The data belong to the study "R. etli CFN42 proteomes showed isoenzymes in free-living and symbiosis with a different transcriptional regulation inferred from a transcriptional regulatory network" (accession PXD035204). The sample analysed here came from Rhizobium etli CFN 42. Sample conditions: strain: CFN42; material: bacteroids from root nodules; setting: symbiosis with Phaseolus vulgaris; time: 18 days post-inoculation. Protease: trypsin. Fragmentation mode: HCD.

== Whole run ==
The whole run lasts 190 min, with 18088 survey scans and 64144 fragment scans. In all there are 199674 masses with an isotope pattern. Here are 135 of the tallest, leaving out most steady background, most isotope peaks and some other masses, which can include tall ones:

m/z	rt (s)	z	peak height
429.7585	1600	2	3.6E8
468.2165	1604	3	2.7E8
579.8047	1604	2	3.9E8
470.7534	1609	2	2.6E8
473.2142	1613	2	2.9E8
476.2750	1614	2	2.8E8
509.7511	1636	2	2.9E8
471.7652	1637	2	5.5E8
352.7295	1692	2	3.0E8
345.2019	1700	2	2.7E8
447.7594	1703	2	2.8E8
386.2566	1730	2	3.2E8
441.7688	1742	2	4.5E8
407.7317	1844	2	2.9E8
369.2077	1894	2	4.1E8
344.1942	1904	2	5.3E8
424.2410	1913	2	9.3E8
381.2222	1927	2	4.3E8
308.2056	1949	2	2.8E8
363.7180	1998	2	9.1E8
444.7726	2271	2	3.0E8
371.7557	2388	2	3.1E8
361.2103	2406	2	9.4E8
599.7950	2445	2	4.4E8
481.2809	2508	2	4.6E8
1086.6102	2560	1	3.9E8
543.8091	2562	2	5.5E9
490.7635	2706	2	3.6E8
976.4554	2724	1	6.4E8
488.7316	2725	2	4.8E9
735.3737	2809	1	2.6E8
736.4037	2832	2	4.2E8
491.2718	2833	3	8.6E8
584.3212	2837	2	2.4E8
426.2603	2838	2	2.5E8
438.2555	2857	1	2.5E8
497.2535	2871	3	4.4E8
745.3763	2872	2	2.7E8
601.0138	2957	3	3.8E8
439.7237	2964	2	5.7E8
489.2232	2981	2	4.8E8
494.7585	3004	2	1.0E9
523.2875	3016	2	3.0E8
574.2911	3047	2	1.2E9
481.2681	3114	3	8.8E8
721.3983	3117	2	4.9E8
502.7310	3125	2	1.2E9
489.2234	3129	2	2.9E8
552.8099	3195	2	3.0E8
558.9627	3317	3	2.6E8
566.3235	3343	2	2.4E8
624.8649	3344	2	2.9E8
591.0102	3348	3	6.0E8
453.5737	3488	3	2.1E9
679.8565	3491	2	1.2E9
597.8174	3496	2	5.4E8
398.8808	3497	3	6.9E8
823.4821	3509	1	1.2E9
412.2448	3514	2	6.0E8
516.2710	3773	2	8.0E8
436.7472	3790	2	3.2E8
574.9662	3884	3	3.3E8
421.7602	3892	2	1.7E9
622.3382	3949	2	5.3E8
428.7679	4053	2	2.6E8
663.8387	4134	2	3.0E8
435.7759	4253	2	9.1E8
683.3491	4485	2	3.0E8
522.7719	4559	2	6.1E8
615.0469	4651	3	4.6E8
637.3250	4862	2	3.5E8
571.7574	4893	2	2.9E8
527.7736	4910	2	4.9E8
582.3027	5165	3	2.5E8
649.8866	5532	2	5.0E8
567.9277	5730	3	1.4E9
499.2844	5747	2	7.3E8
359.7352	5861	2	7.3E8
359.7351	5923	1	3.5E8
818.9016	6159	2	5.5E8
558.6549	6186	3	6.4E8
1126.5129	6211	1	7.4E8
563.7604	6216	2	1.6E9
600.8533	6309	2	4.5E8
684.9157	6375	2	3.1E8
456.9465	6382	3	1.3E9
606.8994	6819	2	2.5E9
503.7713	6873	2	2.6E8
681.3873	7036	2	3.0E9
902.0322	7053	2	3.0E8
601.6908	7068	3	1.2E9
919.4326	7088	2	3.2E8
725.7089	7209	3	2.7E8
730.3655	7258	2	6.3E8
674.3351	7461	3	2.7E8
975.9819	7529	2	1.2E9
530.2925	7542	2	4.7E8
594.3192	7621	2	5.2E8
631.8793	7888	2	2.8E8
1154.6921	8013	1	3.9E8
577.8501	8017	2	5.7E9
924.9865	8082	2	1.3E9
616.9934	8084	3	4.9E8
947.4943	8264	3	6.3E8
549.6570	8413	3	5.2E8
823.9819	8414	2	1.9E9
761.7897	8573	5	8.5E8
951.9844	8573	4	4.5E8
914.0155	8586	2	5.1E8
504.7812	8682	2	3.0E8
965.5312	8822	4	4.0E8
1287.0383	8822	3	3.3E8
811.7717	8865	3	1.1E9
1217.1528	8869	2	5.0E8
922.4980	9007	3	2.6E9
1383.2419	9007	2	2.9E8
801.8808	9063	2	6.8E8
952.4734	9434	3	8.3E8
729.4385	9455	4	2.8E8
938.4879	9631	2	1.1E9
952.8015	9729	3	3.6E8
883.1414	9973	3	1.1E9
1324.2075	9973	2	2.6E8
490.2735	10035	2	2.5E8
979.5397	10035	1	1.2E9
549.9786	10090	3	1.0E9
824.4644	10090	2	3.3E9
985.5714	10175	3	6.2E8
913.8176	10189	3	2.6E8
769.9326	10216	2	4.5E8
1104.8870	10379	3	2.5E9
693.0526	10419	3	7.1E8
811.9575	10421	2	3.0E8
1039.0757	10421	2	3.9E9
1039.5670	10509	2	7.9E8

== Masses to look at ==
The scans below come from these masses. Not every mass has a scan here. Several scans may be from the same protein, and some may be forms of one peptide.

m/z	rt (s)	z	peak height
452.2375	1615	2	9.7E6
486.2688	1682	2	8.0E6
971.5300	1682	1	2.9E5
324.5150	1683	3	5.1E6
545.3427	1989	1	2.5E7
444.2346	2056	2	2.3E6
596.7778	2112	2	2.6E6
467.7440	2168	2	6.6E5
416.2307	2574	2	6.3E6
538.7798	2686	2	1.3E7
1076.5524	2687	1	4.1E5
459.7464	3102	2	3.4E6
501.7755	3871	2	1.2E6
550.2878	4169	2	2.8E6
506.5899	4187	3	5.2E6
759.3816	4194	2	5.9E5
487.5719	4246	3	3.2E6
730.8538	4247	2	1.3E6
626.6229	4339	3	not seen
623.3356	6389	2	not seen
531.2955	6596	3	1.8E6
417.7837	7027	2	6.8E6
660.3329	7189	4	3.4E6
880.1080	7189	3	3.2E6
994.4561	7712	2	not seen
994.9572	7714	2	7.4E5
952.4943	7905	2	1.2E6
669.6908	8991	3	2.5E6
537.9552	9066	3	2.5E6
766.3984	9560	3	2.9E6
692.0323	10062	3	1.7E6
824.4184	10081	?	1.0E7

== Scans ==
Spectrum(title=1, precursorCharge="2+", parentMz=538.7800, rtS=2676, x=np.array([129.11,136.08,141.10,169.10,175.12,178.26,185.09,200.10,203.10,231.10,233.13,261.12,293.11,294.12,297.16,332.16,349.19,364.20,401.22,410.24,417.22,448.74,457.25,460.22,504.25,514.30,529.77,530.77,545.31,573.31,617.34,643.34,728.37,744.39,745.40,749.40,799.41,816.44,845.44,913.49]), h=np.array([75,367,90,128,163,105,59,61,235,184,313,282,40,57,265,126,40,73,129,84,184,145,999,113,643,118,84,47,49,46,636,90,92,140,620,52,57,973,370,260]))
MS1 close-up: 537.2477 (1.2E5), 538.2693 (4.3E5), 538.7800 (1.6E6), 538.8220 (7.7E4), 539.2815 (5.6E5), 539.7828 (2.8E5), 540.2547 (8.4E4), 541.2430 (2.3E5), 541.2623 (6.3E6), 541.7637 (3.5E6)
Best candidate: YPAQLSGGQR
Match confidence: 0.99
From: Probable sulfate uptake ABC transporter, ATP-binding protein (RHE_PE00256, Q2K0P8)
Fragment annotation:
136.08  immonium Y
141.10  int PA-CO
169.10  int PA
175.12  y1
200.10  int AQ
233.13  a2
261.12  b2
297.16  int PAQ
332.16  b3
364.20  y7-H2O++
410.24  int PAQL
417.22  y4
448.74  y9-NH3++
457.25  y9++
460.22  b4
504.25  y5
529.77  p-H2O++
545.31  a5
573.31  b5
617.34  y6
728.37  y7-NH3
745.40  y7
799.41  y8-NH3
816.44  y8
913.49  y9
Probable second peptide in the scan: TETTELPER, charge 2, m/z 538.27; its peaks: b2 231.10, y3 401.22, y4 514.30, y5 643.34, y6 744.39, y7 845.44

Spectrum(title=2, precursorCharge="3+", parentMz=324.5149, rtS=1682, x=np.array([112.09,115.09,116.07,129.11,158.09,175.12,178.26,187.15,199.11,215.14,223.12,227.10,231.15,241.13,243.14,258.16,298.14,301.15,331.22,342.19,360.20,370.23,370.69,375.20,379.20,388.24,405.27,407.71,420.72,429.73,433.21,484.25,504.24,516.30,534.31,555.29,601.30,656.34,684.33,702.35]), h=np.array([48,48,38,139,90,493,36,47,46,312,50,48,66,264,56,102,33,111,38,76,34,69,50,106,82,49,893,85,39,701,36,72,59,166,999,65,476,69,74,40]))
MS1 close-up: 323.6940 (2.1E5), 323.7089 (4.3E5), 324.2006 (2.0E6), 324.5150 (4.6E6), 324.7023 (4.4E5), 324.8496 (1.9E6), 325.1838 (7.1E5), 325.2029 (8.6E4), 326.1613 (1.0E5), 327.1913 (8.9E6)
Best candidate: ITRPEAER
Match confidence: 0.99
From: Probable oxidoreductase protein (RHE_CH03435, Q2K4P4)
Fragment annotation:
112.09  immonium R-NH3
158.09  y1-NH3
175.12  y1
187.15  a2
199.11  int PE-CO
215.14  b2
227.10  int PE
258.16  int TR
298.14  int PEA
301.15  y5++
370.69  y6-NH3++
375.20  y3
379.20  y6++
420.72  y7-H2O++
429.73  y7++
484.25  int TRPE
504.24  y4
601.30  y5

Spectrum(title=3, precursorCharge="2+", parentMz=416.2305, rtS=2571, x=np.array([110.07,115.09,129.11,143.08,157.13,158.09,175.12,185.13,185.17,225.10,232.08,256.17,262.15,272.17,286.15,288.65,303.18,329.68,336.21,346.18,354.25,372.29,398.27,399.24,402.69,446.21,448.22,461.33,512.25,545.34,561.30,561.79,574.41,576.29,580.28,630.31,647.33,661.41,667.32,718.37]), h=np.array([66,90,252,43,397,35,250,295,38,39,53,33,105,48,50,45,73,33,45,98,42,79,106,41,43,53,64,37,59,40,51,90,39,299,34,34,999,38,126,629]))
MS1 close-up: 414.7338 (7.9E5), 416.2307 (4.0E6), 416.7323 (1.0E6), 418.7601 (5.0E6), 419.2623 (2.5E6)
Best candidate: LAAC[Carbamidomethyl]LQR
Match confidence: 0.85
Also possible: anything else, probability 0.15
From: Acyl-CoA thioesterase/lipase protein (RHE_CH03227, Q2K595)
Fragment annotation:
115.09  int AA-CO
143.08  int AA
157.13  a2
158.09  y1-NH3
175.12  y1
185.13  b2
232.08  int AC[Carbamidomethyl]
256.17  b3
286.15  y2-NH3
288.65  y4++
303.18  y2
399.24  y3-NH3
576.29  y4
630.31  y5-NH3
647.33  y5
718.37  y6

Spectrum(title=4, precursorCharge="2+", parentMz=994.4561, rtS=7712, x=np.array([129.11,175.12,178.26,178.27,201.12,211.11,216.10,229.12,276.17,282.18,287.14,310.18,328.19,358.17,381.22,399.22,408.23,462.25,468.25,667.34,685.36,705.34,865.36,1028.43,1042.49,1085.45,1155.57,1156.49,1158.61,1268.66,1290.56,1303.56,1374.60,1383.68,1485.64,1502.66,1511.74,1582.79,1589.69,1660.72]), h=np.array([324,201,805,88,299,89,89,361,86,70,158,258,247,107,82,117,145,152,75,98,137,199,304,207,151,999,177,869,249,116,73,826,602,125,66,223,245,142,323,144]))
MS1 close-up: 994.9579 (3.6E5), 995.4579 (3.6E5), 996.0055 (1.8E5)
Best candidate: EVVASQAFAGYC[Carbamidomethyl]GGEWTR
Match confidence: 0.99
From: Adenylate cyclase protein (cyaA, Q2K038)
Fragment annotation:
175.12  y1
201.12  a2
211.11  b2-H2O
216.10  int SQ
229.12  b2
276.17  y2
287.14  int ASQ
310.18  b3-H2O
328.19  b3
358.17  int ASQA
381.22  b4-H2O
399.22  b4
462.25  y3
468.25  b5-H2O
667.34  b7-H2O
685.36  b7
705.34  y6
865.36  y7
1028.43  y8
1085.45  y9
1156.49  y10
1303.56  y11
1374.60  y12
1485.64  y13-NH3
1502.66  y13
1589.69  y14
1660.72  y15

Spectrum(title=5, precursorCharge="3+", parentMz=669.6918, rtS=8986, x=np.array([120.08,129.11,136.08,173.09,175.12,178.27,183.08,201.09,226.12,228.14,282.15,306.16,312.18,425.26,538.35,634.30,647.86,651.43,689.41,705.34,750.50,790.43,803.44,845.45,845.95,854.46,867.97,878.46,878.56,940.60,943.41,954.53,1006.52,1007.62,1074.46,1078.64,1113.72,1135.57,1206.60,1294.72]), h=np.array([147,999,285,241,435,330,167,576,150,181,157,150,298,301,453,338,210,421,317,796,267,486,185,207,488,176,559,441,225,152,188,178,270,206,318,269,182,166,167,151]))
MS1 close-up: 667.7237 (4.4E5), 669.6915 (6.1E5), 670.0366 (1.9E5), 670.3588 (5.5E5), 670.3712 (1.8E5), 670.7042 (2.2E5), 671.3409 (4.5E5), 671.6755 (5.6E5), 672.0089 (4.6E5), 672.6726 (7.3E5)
Best candidate: EAVQN[Deamidated]GLSEAEQVILLHR
Match confidence: 0.95
From: Adenylate cyclase protein (cyaA, Q2K038)
Fragment annotation:
173.09  a2
175.12  y1
183.08  b2-H2O
201.09  b2
228.14  int VQ
282.15  b3-H2O
312.18  y2
425.26  y3
538.35  y4
647.86  y11++
651.43  y5
750.50  y6
790.43  y14++
845.45  y15-H2O++
845.95  y15-NH3++
854.46  y15++
878.56  y7
1078.64  y9
1294.72  y11

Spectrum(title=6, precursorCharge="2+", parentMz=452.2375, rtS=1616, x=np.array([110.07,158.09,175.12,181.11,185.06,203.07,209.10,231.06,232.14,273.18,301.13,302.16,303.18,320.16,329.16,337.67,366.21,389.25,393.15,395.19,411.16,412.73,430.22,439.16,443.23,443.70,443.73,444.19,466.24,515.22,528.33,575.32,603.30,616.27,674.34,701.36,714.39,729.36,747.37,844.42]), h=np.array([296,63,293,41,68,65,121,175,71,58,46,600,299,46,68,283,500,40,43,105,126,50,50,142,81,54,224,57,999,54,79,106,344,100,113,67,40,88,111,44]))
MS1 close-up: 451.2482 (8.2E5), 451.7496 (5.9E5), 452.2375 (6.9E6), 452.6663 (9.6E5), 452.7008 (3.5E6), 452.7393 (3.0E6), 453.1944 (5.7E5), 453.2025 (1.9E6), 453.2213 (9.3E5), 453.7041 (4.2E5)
Best candidate: RGDGETIR
Match confidence: 0.99
From: Adenylate cyclase protein (cyaA, Q2K038)
Fragment annotation:
158.09  y1-NH3
175.12  y1
329.16  b3
389.25  y3
443.23  p-H2O++
443.73  p-NH3++
515.22  b5
575.32  y5
616.27  b6
701.36  a7
729.36  b7
747.37  y7
Probable second peptide in the scan: DDAHYAGR, charge 2, m/z 452.70; its peaks: b2 231.06, y2 232.14, y3 303.18, b4 439.16, y4 466.24, y5 603.30, y6 674.34

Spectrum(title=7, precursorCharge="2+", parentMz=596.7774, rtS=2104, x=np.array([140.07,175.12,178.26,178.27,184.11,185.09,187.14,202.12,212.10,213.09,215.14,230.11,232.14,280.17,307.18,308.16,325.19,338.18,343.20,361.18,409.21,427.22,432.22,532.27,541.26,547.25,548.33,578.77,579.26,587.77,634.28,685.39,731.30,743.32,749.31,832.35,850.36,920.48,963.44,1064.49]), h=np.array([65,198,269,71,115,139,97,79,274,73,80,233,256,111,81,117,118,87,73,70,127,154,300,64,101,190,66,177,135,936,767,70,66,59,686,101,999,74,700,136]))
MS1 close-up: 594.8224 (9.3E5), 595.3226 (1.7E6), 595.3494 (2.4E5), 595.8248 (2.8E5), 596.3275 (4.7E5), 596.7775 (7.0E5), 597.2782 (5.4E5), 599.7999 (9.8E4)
Best candidate: QTLTDSDAEGR
Match confidence: 0.99
From: N-carbamoyl-beta-alanine amidohydrolase protein (amaB, Q2K532)
Fragment annotation:
175.12  y1
187.14  int TL-CO
202.12  a2
212.10  b2-H2O
213.09  b2-NH3
215.14  int TL
230.11  b2
232.14  y2
325.19  b3-H2O
343.20  b3
361.18  y3
427.22  b4-NH3
432.22  y4
541.26  b5-H2O
547.25  y5
587.77  p-H2O++
634.28  y6
731.30  y7-H2O
743.32  b7-H2O
749.31  y7
832.35  y8-H2O
850.36  y8
963.44  y9
1064.49  y10

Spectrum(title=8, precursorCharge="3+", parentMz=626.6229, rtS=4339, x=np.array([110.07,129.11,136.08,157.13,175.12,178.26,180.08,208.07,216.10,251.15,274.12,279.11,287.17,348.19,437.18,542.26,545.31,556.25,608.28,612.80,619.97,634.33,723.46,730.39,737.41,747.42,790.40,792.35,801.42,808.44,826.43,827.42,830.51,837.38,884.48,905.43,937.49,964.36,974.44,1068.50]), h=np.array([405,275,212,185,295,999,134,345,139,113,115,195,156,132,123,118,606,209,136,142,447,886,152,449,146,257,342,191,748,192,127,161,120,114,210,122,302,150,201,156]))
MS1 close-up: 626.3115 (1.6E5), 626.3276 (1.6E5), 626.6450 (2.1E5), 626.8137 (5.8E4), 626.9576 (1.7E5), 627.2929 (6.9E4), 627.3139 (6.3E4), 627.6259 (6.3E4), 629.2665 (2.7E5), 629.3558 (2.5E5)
Best candidate: LC[Carbamidomethyl]ESAENC[Carbamidomethyl]IAGQPVSSR
Match confidence: 0.90
From: Probable sulfate uptake ABC transporter, ATP-binding protein (RHE_PE00256, Q2K0P8)
Fragment annotation:
175.12  y1
274.12  b2
545.31  y5
730.39  y7
801.42  y8
964.36  b8

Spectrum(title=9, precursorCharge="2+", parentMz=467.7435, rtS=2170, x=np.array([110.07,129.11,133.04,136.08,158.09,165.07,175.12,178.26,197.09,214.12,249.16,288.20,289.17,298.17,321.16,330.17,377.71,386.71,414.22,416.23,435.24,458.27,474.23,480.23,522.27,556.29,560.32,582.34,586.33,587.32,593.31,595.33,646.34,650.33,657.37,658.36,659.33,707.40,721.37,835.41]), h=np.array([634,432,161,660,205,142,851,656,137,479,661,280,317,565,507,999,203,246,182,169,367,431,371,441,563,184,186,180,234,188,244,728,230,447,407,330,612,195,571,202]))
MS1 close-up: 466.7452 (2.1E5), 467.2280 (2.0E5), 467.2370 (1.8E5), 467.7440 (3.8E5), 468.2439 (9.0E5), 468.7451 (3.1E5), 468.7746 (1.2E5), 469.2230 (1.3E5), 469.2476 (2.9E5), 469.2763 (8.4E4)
Best candidate: VNAGLAM[Oxidation]SR
Match confidence: 0.99
From: N-carbamoyl-beta-alanine amidohydrolase protein (amaB, Q2K532)
Fragment annotation:
158.09  y1-NH3
175.12  y1
197.09  b2-NH3
214.12  b2
416.23  y4-CH4SO
480.23  y4
586.33  y6-CH4SO
593.31  y5
650.33  y6
657.37  y7-CH4SO
721.37  y7
835.41  y8

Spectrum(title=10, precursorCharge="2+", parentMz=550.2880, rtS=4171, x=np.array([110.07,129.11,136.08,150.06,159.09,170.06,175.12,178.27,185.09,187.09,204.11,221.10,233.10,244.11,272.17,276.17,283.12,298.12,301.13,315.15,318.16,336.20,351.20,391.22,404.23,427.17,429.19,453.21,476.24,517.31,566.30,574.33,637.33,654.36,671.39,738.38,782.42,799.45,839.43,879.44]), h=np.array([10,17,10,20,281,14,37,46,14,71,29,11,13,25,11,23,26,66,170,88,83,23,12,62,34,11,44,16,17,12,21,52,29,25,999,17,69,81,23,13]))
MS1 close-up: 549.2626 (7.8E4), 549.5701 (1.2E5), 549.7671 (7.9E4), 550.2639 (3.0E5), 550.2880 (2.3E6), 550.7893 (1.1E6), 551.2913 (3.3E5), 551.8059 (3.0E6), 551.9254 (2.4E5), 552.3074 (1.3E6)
Best candidate: GGWQPGLQTR
Match confidence: 0.99
From: Acyl-CoA thioesterase/lipase protein (RHE_CH03227, Q2K595)
Fragment annotation:
159.09  immonium W
175.12  y1
244.11  int GW
276.17  y2
283.12  b3-H2O
301.13  b3
315.15  int WQ
336.20  y6++
391.22  y7-H2O++
404.23  y3
429.19  b4
517.31  y4
574.33  y5
654.36  y6-NH3
671.39  y6
782.42  y7-NH3
799.45  y7

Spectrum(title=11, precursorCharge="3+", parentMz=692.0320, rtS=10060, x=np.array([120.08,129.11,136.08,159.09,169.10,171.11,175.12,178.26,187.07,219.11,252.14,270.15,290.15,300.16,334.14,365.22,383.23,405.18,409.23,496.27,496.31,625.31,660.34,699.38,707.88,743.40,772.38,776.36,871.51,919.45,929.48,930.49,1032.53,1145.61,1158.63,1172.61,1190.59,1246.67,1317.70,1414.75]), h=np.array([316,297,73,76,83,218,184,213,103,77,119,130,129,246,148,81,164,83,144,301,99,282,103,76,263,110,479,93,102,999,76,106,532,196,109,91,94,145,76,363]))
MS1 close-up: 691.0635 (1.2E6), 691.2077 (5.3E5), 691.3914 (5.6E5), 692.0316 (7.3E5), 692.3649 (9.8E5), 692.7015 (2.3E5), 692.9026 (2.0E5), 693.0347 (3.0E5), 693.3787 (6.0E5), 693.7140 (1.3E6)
Best candidate: LGEFAAAPATLIFFESPHR
Match confidence: 0.99
From: Ribosomal RNA small subunit methyltransferase I (rsmI, Q2KDE5)
Fragment annotation:
120.08  immonium F
169.10  int AP
171.11  b2
175.12  y1
187.07  int GE
219.11  int FA
252.14  int PAT-H2O
270.15  int PAT
290.15  int FAA
300.16  b3
334.14  int GEF
383.23  int PATL
405.18  int GEFA
409.23  y3
496.27  y4
496.31  int PATLI
625.31  y5
660.34  b7
707.88  y12++
743.40  y13++
772.38  y6
919.45  y7
929.48  b10
1032.53  y8
1145.61  y9
1246.67  y10
1317.70  y11
1414.75  y12

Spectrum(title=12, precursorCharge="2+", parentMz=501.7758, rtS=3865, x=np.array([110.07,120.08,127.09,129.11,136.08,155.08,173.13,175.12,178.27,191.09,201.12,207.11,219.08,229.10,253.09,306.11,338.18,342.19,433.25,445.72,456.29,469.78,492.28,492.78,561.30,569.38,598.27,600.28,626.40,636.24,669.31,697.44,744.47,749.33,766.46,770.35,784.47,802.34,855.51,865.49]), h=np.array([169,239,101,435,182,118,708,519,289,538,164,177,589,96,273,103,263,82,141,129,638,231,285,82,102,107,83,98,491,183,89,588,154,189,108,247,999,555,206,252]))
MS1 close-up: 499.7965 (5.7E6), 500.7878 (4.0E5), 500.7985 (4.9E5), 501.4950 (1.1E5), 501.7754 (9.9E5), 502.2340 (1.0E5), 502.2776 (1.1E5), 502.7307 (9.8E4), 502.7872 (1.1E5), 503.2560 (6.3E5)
Best candidate: M[Oxidation]ASAGLPIAR
Match confidence: 0.99
From: Adenylate cyclase protein (cyaA, Q2K038)
Fragment annotation:
155.08  b2-CH4SO
175.12  y1
191.09  a2
219.08  b2
306.11  b3
456.29  y4
469.78  p-CH4SO++
569.38  y5
626.40  y6
697.44  y7
766.46  y8-H2O
784.47  y8
855.51  y9

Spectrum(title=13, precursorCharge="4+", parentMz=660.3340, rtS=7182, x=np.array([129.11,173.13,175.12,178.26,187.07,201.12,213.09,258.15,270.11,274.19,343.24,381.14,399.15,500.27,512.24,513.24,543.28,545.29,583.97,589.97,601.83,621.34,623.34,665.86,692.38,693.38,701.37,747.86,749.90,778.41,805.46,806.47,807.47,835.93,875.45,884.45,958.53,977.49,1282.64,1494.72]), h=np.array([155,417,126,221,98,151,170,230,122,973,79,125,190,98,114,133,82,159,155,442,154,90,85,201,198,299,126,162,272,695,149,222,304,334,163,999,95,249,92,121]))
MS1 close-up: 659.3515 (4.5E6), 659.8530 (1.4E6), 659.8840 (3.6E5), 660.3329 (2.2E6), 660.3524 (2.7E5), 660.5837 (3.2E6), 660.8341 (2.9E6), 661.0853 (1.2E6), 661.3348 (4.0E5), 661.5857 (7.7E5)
Best candidate: SLGLNAEGEPDGPAQLYFRPHDVR
Match confidence: 0.99
From: Probable sulfate uptake ABC transporter, ATP-binding protein (RHE_PE00256, Q2K0P8)
Fragment annotation:
173.13  a2
175.12  y1
187.07  int EG
201.12  b2
213.09  int PD
258.15  b3
270.11  int PDG
274.19  y2
399.15  int GEPD
500.27  y12+++
545.29  y8++
589.97  y15+++
601.83  y9++
665.86  y10++
701.37  y11++
749.90  y12++
778.41  y13++
835.93  y14++
875.45  y15-H2O++
884.45  y15++
977.49  y17++

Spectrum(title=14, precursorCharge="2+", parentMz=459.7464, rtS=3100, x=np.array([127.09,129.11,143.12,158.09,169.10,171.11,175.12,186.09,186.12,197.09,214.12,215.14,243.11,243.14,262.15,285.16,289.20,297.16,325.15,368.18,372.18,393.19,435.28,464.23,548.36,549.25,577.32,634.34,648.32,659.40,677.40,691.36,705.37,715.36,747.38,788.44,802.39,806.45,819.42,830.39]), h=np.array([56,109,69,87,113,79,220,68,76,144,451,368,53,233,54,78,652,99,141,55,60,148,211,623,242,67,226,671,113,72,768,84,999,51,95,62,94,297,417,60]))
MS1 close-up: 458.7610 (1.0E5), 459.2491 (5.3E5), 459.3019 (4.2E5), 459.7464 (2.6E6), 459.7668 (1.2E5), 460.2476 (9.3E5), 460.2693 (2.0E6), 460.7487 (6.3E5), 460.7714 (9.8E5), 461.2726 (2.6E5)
Against scan 9, this peptide measures about 15.99 Da lighter. Shared peaks include scan 9's b2 and y1. Shifted by that mass: scan 9's y4 to 464.23, y5 to 577.32, y6 to 634.34, y7 to 705.37, y8 to 819.42.
Best candidate: VNAGLAMSR
Match confidence: 0.99
From: N-carbamoyl-beta-alanine amidohydrolase protein (amaB, Q2K532)
Fragment annotation:
143.12  int GL-CO
158.09  y1-NH3
171.11  int GL
175.12  y1
186.09  int NA
186.12  a2
197.09  b2-NH3
214.12  b2
243.11  int NAG
262.15  y2
285.16  b3
325.15  b4-NH3
393.19  y3
464.23  y4
577.32  y5
634.34  y6
705.37  y7
802.39  y8-NH3
819.42  y8

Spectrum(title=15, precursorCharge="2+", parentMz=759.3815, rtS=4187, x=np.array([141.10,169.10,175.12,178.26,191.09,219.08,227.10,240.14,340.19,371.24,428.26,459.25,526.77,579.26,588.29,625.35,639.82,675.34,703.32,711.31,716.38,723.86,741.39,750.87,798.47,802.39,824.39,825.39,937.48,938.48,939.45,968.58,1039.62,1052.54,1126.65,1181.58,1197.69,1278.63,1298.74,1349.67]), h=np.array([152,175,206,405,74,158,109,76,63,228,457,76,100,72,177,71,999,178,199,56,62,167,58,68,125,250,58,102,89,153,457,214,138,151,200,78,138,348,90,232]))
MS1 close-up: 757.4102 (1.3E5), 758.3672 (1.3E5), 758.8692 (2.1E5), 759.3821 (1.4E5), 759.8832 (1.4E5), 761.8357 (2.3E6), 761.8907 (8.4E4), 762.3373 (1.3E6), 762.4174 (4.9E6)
Best candidate: APAPEIHVDEHFR
Match confidence: 0.60
Also possible: APAPELHVDEHFR, probability 0.35
These differ only by I and L, which have the same mass.
From: Adenylate cyclase protein (cyaA, Q2K038)
Fragment annotation (first sequence):
141.10  a2
169.10  b2
175.12  y1
227.10  int PE
240.14  b3
340.19  int PEI
459.25  y3
526.77  y8++
588.29  y4
639.82  y10++
675.34  y11++
703.32  y5
716.38  b7
723.86  y12++
750.87  p-NH3++
802.39  y6
939.45  y7
1052.54  y8
1181.58  y9
1278.63  y10
1349.67  y11

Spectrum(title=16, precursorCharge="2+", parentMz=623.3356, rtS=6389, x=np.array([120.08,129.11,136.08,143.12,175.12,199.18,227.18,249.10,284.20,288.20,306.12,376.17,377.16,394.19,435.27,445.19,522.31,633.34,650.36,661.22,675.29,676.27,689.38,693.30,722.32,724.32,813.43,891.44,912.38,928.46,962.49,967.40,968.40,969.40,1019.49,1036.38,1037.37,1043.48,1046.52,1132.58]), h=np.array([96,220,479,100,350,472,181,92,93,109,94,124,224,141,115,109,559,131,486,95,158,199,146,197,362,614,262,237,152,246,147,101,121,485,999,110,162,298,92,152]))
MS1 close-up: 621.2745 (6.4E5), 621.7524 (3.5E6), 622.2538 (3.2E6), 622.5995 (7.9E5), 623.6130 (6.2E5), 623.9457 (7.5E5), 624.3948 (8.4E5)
Best candidate: ILGASDWQVTR
Match confidence: 0.99
From: Probable amino acid ABC transporter, permease protein (RHE_PF00309, Q2JYY7)
Fragment annotation:
175.12  y1
199.18  a2
227.18  b2
284.20  b3
689.38  y5
891.44  y7
1019.49  y9
1132.58  y10
Probable second peptide in the scan: QHGAPSDMDDYQSFLR, charge 3, m/z 622.94; its peaks: y2 288.20, b4 394.19, y3 435.27, y4 522.31, y5 650.36, b7 693.30, y6 813.43, y7 928.46, y8 1043.48

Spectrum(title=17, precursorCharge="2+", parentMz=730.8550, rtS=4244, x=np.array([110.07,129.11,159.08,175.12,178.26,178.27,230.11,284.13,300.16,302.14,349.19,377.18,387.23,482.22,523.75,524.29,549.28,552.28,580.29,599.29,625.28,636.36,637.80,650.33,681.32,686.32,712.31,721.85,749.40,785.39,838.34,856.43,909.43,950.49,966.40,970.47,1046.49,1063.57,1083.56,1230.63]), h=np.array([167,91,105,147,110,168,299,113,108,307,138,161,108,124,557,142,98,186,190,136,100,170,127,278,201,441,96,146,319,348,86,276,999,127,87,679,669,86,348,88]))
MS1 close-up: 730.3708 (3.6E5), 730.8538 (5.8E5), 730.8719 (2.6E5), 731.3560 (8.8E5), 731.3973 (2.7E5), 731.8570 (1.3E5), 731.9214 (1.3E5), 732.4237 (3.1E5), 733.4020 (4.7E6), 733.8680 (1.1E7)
Best candidate: VSDIHC[Carbamidomethyl]VTTWSR
Match confidence: 0.99
From: Probable oxidoreductase protein (RHE_CH03435, Q2K4P4)
Fragment annotation:
110.07  immonium H
175.12  y1
284.13  b3-H2O
302.14  b3
523.75  y8++
524.29  a5
549.28  y4
552.28  b5
580.29  y9++
637.80  y10++
650.33  y5
681.32  y11++
712.31  b6
721.85  p-H2O++
749.40  y6
909.43  y7
1046.49  y8
Probable second peptide in the scan: SAAFLNAVSGTHER, charge 2, m/z 730.37; its peaks: b2 159.08, b3 230.11, b4 377.18, y5 599.29, y6 686.32, y7 785.39, y8 856.43, y9 970.47, y10 1083.56, y11 1230.63

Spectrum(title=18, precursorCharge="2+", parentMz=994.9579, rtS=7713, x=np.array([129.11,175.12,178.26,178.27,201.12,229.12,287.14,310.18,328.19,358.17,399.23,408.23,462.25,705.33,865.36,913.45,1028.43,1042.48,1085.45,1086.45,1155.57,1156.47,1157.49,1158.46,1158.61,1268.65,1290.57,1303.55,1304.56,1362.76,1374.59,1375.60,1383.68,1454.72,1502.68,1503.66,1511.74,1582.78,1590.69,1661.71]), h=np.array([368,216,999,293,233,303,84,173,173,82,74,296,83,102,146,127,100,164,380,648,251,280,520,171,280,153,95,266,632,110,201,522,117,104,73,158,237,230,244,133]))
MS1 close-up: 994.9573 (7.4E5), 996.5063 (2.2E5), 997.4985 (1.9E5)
Best candidate: EVVASQAFAGYC[Carbamidomethyl]GGEWTR with an M+1 precursor
Match confidence: 0.95
From: Adenylate cyclase protein (cyaA, Q2K038)
Fragment annotation:
175.12  y1
201.12  a2
229.12  b2
287.14  int ASQ
310.18  b3-H2O
328.19  b3
358.17  int ASQA
399.23  b4
462.25  y3
705.33  y6
865.36  y7
1028.43  y8
1085.45  y9
1086.45  y9 13C
1303.55  y11
1304.56  y11 13C
1374.59  y12
1375.60  y12 13C

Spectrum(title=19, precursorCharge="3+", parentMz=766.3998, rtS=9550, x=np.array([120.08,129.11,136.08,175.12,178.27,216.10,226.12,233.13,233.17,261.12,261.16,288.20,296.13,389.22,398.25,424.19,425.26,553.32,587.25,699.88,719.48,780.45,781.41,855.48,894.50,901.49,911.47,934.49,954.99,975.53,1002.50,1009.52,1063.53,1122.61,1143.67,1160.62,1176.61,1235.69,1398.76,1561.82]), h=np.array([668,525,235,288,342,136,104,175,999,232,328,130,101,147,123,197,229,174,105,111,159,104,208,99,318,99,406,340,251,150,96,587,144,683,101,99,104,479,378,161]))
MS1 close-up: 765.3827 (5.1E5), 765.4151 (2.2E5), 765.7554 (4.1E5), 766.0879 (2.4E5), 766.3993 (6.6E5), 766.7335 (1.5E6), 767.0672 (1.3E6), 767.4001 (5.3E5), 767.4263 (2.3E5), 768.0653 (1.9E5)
Best candidate: FLQSPYYYLLDNNLQHIR
Match confidence: 0.99
From: Adenylate cyclase protein (cyaA, Q2K038)
Fragment annotation:
120.08  immonium F
136.08  immonium Y
175.12  y1
216.10  int QS
233.13  int PY-CO
233.17  a2
261.12  int PY
261.16  b2
288.20  y2
389.22  b3
424.19  int PYY
425.26  y3
553.32  y4
587.25  int PYYY
699.88  y11++
780.45  y6
781.41  y12++
894.50  y7
911.47  y14++
954.99  y15++
1009.52  y8
1122.61  y9
1235.69  y10
1398.76  y11
1561.82  y12

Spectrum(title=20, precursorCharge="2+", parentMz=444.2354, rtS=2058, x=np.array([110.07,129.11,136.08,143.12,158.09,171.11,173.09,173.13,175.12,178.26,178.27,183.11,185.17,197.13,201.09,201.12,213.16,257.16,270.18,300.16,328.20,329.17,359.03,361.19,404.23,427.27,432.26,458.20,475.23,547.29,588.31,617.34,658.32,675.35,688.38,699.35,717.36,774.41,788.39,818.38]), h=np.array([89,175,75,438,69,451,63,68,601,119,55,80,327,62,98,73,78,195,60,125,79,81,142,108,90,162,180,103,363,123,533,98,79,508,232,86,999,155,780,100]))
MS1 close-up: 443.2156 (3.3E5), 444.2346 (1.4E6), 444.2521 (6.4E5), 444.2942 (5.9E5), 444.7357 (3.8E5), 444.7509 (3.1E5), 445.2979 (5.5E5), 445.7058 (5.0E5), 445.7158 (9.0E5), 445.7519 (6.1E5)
Best candidate: VAELNGER
Match confidence: 0.99
From: Adenylate cyclase protein (cyaA, Q2K038)
Fragment annotation:
143.12  a2
158.09  y1-NH3
171.11  b2
173.09  int AE-CO
175.12  y1
201.09  int AE
300.16  b3
361.19  y3
458.20  y4-NH3
475.23  y4
588.31  y5
699.35  y6-H2O
717.36  y6
788.39  y7

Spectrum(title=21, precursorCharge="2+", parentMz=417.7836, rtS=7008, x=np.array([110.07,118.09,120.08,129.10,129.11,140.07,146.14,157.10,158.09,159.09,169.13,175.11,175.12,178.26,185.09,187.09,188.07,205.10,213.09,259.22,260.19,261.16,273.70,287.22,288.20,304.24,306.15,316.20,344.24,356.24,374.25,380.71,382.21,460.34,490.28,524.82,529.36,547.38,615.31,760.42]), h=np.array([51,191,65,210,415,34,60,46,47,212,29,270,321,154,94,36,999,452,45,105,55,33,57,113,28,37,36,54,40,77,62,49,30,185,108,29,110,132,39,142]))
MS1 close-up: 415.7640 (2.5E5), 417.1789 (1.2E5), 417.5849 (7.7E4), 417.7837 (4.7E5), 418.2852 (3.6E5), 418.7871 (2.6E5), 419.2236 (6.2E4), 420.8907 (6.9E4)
Best candidate: no peptide assigned

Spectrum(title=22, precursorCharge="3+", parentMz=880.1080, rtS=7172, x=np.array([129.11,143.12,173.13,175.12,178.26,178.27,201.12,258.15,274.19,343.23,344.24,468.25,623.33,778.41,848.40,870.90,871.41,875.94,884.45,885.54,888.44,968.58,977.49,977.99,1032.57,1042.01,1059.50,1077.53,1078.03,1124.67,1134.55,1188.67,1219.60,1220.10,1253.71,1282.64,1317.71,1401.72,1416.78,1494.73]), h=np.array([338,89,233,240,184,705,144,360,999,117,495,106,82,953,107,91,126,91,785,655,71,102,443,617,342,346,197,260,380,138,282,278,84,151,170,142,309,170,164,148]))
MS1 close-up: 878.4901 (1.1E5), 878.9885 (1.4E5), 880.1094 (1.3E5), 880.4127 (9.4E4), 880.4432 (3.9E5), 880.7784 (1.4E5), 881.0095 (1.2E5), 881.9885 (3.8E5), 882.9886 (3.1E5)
The same neutral mass as scan 13, at another charge and at about the same time. Recurring here: scan 13's b2, b3, y1, y2, y13++, y15++ and y17++.
Best candidate: SLGLNAEGEPDGPAQLYFRPHDVR
Match confidence: 0.99
From: Probable sulfate uptake ABC transporter, ATP-binding protein (RHE_PE00256, Q2K0P8)
Fragment annotation:
173.13  a2
175.12  y1
201.12  b2
258.15  b3
274.19  y2
468.25  b5-NH3
623.33  y5
778.41  y13++
871.41  b9
875.94  y15-NH3++
884.45  y15++
977.49  y17++
977.99  y17++ 13C
1042.01  y18++
1077.53  y19++
1078.03  y19++ 13C
1134.55  y20++
1219.60  y22++
1220.10  y22++ 13C

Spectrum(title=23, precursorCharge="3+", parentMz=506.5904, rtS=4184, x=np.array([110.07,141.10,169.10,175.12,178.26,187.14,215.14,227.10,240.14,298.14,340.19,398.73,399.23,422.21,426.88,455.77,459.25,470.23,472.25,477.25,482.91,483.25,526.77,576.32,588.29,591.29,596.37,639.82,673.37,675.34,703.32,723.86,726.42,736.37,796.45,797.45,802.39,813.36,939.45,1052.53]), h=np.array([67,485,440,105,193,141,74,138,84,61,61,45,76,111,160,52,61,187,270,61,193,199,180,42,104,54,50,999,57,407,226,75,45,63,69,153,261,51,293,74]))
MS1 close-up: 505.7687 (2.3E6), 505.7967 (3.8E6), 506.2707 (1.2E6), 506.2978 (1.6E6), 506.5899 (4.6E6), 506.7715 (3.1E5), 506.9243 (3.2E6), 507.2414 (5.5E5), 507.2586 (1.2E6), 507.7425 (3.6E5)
Best candidate: APAPEIHVDEHFR
Match confidence: 0.60
Also possible: APAPELHVDEHFR, probability 0.35
These differ only by I and L, which have the same mass.
From: Adenylate cyclase protein (cyaA, Q2K038)
Fragment annotation (first sequence):
110.07  immonium H
141.10  a2
169.10  b2
175.12  y1
227.10  int PE
240.14  b3
298.14  int APE
340.19  int PEI
426.88  y10+++
459.25  y3
470.23  y7++
477.25  int PEIH
482.91  y12+++
483.25  y12+++ 13C
526.77  y8++
576.32  int PEIHV
588.29  y4
591.29  y9++
639.82  y10++
675.34  y11++
703.32  y5
723.86  y12++
802.39  y6
939.45  y7
1052.53  y8

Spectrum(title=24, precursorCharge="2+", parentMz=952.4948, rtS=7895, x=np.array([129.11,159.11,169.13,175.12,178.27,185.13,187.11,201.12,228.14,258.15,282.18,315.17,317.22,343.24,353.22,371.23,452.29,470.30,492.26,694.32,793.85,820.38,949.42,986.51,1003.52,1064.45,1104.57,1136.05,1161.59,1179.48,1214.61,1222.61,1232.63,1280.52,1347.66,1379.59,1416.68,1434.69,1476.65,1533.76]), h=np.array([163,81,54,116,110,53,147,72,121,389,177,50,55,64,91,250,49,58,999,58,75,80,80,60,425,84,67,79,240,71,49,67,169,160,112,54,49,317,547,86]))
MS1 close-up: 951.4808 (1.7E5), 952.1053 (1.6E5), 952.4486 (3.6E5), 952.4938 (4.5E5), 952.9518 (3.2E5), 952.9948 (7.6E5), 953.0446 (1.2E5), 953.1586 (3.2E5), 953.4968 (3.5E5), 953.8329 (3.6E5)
Best candidate: SVALVSDAGTPLVSDPGYR
Match confidence: 0.99
From: Ribosomal RNA small subunit methyltransferase I (rsmI, Q2KDE5)
Fragment annotation:
159.11  a2
175.12  y1
185.13  int AL
187.11  b2
258.15  b3
343.24  a4
353.22  b4-H2O
371.23  b4
452.29  b5-H2O
470.30  b5
492.26  y4
694.32  y6
986.51  y9-NH3
1003.52  y9
1104.57  y10
1161.59  y11
1214.61  y12-H2O
1232.63  y12
1347.66  y13
1416.68  y14-H2O
1434.69  y14
1533.76  y15
Probable second peptide in the scan: LSVQPVTDDEWAEVC[Carbamidomethyl]R, charge 2, m/z 952.45; its peaks: b2 201.12, y6 820.38, y7 949.42, y8 1064.45, y9 1179.48, y10 1280.52, y11 1379.59, y12 1476.65

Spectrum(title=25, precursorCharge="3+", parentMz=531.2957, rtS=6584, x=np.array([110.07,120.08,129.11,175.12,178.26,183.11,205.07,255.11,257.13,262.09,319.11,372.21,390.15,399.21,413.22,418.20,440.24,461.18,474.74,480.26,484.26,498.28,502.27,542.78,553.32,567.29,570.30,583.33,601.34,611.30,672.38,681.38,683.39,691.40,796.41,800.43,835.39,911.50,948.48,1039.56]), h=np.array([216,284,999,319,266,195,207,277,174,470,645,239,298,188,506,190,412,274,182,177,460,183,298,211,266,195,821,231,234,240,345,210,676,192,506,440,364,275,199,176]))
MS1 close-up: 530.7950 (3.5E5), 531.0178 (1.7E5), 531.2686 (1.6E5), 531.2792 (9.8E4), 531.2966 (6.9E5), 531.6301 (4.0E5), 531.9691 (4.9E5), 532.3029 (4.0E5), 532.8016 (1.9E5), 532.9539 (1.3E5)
Best candidate: RNIADILDQLHQR
Match confidence: 0.99
From: Acyl-CoA thioesterase/lipase protein (RHE_CH03227, Q2K595)
Fragment annotation:
110.07  immonium H
175.12  y1
440.24  y3
553.32  y4
570.30  b5
681.38  y5
683.39  b6
796.41  y6
911.50  b8
1039.56  b9

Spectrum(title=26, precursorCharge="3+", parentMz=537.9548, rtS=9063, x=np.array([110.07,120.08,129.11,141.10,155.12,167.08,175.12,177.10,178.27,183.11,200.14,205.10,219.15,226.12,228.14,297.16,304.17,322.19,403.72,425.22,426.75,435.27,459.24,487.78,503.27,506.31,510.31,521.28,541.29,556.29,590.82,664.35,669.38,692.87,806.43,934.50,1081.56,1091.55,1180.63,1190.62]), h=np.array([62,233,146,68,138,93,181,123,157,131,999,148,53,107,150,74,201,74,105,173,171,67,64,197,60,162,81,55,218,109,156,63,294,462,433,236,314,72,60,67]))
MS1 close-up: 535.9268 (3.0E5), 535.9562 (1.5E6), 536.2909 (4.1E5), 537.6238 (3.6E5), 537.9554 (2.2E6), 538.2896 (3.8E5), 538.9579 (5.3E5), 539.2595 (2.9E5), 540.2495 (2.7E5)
Best candidate: NIGFVFQHYALFR
Match confidence: 0.99
From: Probable sulfate uptake ABC transporter, ATP-binding protein (RHE_PE00256, Q2K0P8)
Fragment annotation:
110.07  immonium H
120.08  immonium F
175.12  y1
177.10  int GF-CO
200.14  a2
205.10  int GF
228.14  b2
304.17  int GFV
322.19  y2
403.72  y6++
435.27  y3
459.24  y7-NH3++
506.31  y4
541.29  y8++
590.82  y9++
664.35  y10++
669.38  y5
692.87  y11++
806.43  p++
934.50  y7
1081.56  y8
1180.63  y9

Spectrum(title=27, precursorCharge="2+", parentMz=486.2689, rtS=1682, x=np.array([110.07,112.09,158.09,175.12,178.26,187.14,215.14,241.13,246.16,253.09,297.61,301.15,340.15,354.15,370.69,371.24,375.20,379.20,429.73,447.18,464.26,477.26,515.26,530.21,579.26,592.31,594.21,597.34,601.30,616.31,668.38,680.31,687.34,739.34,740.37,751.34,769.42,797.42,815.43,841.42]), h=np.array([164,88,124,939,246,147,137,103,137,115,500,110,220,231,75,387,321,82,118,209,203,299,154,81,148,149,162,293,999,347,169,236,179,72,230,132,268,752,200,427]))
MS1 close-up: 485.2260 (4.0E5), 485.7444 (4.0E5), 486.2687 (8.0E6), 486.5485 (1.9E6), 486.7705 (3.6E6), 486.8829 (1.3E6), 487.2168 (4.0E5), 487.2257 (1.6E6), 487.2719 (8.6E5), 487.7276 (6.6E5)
The same neutral mass as scan 2, in a different charge state and at about the same time. The peaks in common include that scan's b2, y1, y3, y5, y5++, y6++ and y7++.
Best candidate: ITRPEAER
Match confidence: 0.99
From: Probable oxidoreductase protein (RHE_CH03435, Q2K4P4)
Fragment annotation:
112.09  immonium R-NH3
158.09  y1-NH3
175.12  y1
187.14  a2
215.14  b2
301.15  y5++
370.69  y6-NH3++
371.24  b3
375.20  y3
379.20  y6++
429.73  y7++
477.26  p-H2O++
597.34  b5
601.30  y5
668.38  b6
740.37  y6-NH3
769.42  a7
797.42  b7
841.42  y7-NH3
Probable second peptide in the scan: DHGHM[Oxidation]LATGM[Oxidation]EAR, charge 3, m/z 486.55; its peaks: y2 246.16, b2 253.09, b4 447.18, y5 579.26, b5 594.21, y6 680.31, y7 751.34

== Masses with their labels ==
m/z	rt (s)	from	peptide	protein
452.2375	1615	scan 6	RGDGETIR	cyaA
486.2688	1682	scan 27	ITRPEAER	Probable oxidoreductase protein (Q2K4P4)
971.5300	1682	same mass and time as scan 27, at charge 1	ITRPEAER	Probable oxidoreductase protein (Q2K4P4)
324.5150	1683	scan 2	ITRPEAER	Probable oxidoreductase protein (Q2K4P4)
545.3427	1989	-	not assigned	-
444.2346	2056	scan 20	VAELNGER	cyaA
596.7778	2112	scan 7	QTLTDSDAEGR	amaB
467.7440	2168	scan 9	VNAGLAM[Oxidation]SR	amaB
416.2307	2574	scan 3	LAAC[Carbamidomethyl]LQR	Acyl-CoA thioesterase/lipase protein (Q2K595)
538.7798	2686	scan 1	YPAQLSGGQR	Probable sulfate uptake ABC transporter, ATP-binding protein (Q2K0P8)
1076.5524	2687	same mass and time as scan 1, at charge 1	YPAQLSGGQR	Probable sulfate uptake ABC transporter, ATP-binding protein (Q2K0P8)
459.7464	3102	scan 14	VNAGLAMSR	amaB
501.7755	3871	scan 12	M[Oxidation]ASAGLPIAR	cyaA
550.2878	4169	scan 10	GGWQPGLQTR	Acyl-CoA thioesterase/lipase protein (Q2K595)
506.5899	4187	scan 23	APAPEIHVDEHFR (I or L uncertain)	cyaA
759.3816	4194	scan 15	APAPEIHVDEHFR (I or L uncertain)	cyaA
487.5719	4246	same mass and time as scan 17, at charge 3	VSDIHC[Carbamidomethyl]VTTWSR	Probable oxidoreductase protein (Q2K4P4)
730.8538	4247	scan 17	VSDIHC[Carbamidomethyl]VTTWSR	Probable oxidoreductase protein (Q2K4P4)
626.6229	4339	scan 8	LC[Carbamidomethyl]ESAENC[Carbamidomethyl]IAGQPVSSR	Probable sulfate uptake ABC transporter, ATP-binding protein (Q2K0P8)
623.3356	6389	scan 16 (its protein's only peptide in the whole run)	ILGASDWQVTR	Probable amino acid ABC transporter, permease protein (Q2JYY7) (rests on one peptide)
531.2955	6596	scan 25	RNIADILDQLHQR	Acyl-CoA thioesterase/lipase protein (Q2K595)
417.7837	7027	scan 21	not assigned	-
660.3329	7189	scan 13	SLGLNAEGEPDGPAQLYFRPHDVR	Probable sulfate uptake ABC transporter, ATP-binding protein (Q2K0P8)
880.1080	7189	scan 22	SLGLNAEGEPDGPAQLYFRPHDVR	Probable sulfate uptake ABC transporter, ATP-binding protein (Q2K0P8)
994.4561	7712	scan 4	EVVASQAFAGYC[Carbamidomethyl]GGEWTR	cyaA
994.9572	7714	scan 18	EVVASQAFAGYC[Carbamidomethyl]GGEWTR with an M+1 precursor	cyaA
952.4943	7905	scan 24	SVALVSDAGTPLVSDPGYR	rsmI
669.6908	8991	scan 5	EAVQN[Deamidated]GLSEAEQVILLHR	cyaA
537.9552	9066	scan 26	NIGFVFQHYALFR	Probable sulfate uptake ABC transporter, ATP-binding protein (Q2K0P8)
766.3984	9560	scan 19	FLQSPYYYLLDNNLQHIR	cyaA
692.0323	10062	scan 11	LGEFAAAPATLIFFESPHR	rsmI
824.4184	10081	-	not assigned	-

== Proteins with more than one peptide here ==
- Scans 1, 8, 13, 22 and 26: 4 peptides of Probable sulfate uptake ABC transporter, ATP-binding protein (RHE_PE00256, Q2K0P8). These scans cover residues 75-87, 133-142 and 258-298 of its 346 residues.
- Scans 2, 17 and 27: 2 peptides of Probable oxidoreductase protein (RHE_CH03435, Q2K4P4). These scans cover residues 30-37 and 92-103 of its 220 residues.
- Scans 3, 10 and 25: 3 peptides of Acyl-CoA thioesterase/lipase protein (RHE_CH03227, Q2K595). These scans cover residues 29-45 and 99-111 of its 203 residues.
- Scans 4, 5, 6, 12, 15, 18, 19, 20 and 23: 7 peptides of Adenylate cyclase protein (cyaA, Q2K038). These scans cover residues 47-56, 97-114, 217-224, 308-315, 370-387 and 407-437 of its 453 residues.
- Scans 7, 9 and 14: 2 peptides of N-carbamoyl-beta-alanine amidohydrolase protein (amaB, Q2K532). These scans cover residues 15-25 and 219-227 of its 395 residues.
- Scans 11 and 24: 2 peptides of Ribosomal RNA small subunit methyltransferase I (rsmI, Q2KDE5). These scans cover residues 158-176 and 228-246 of its 360 residues.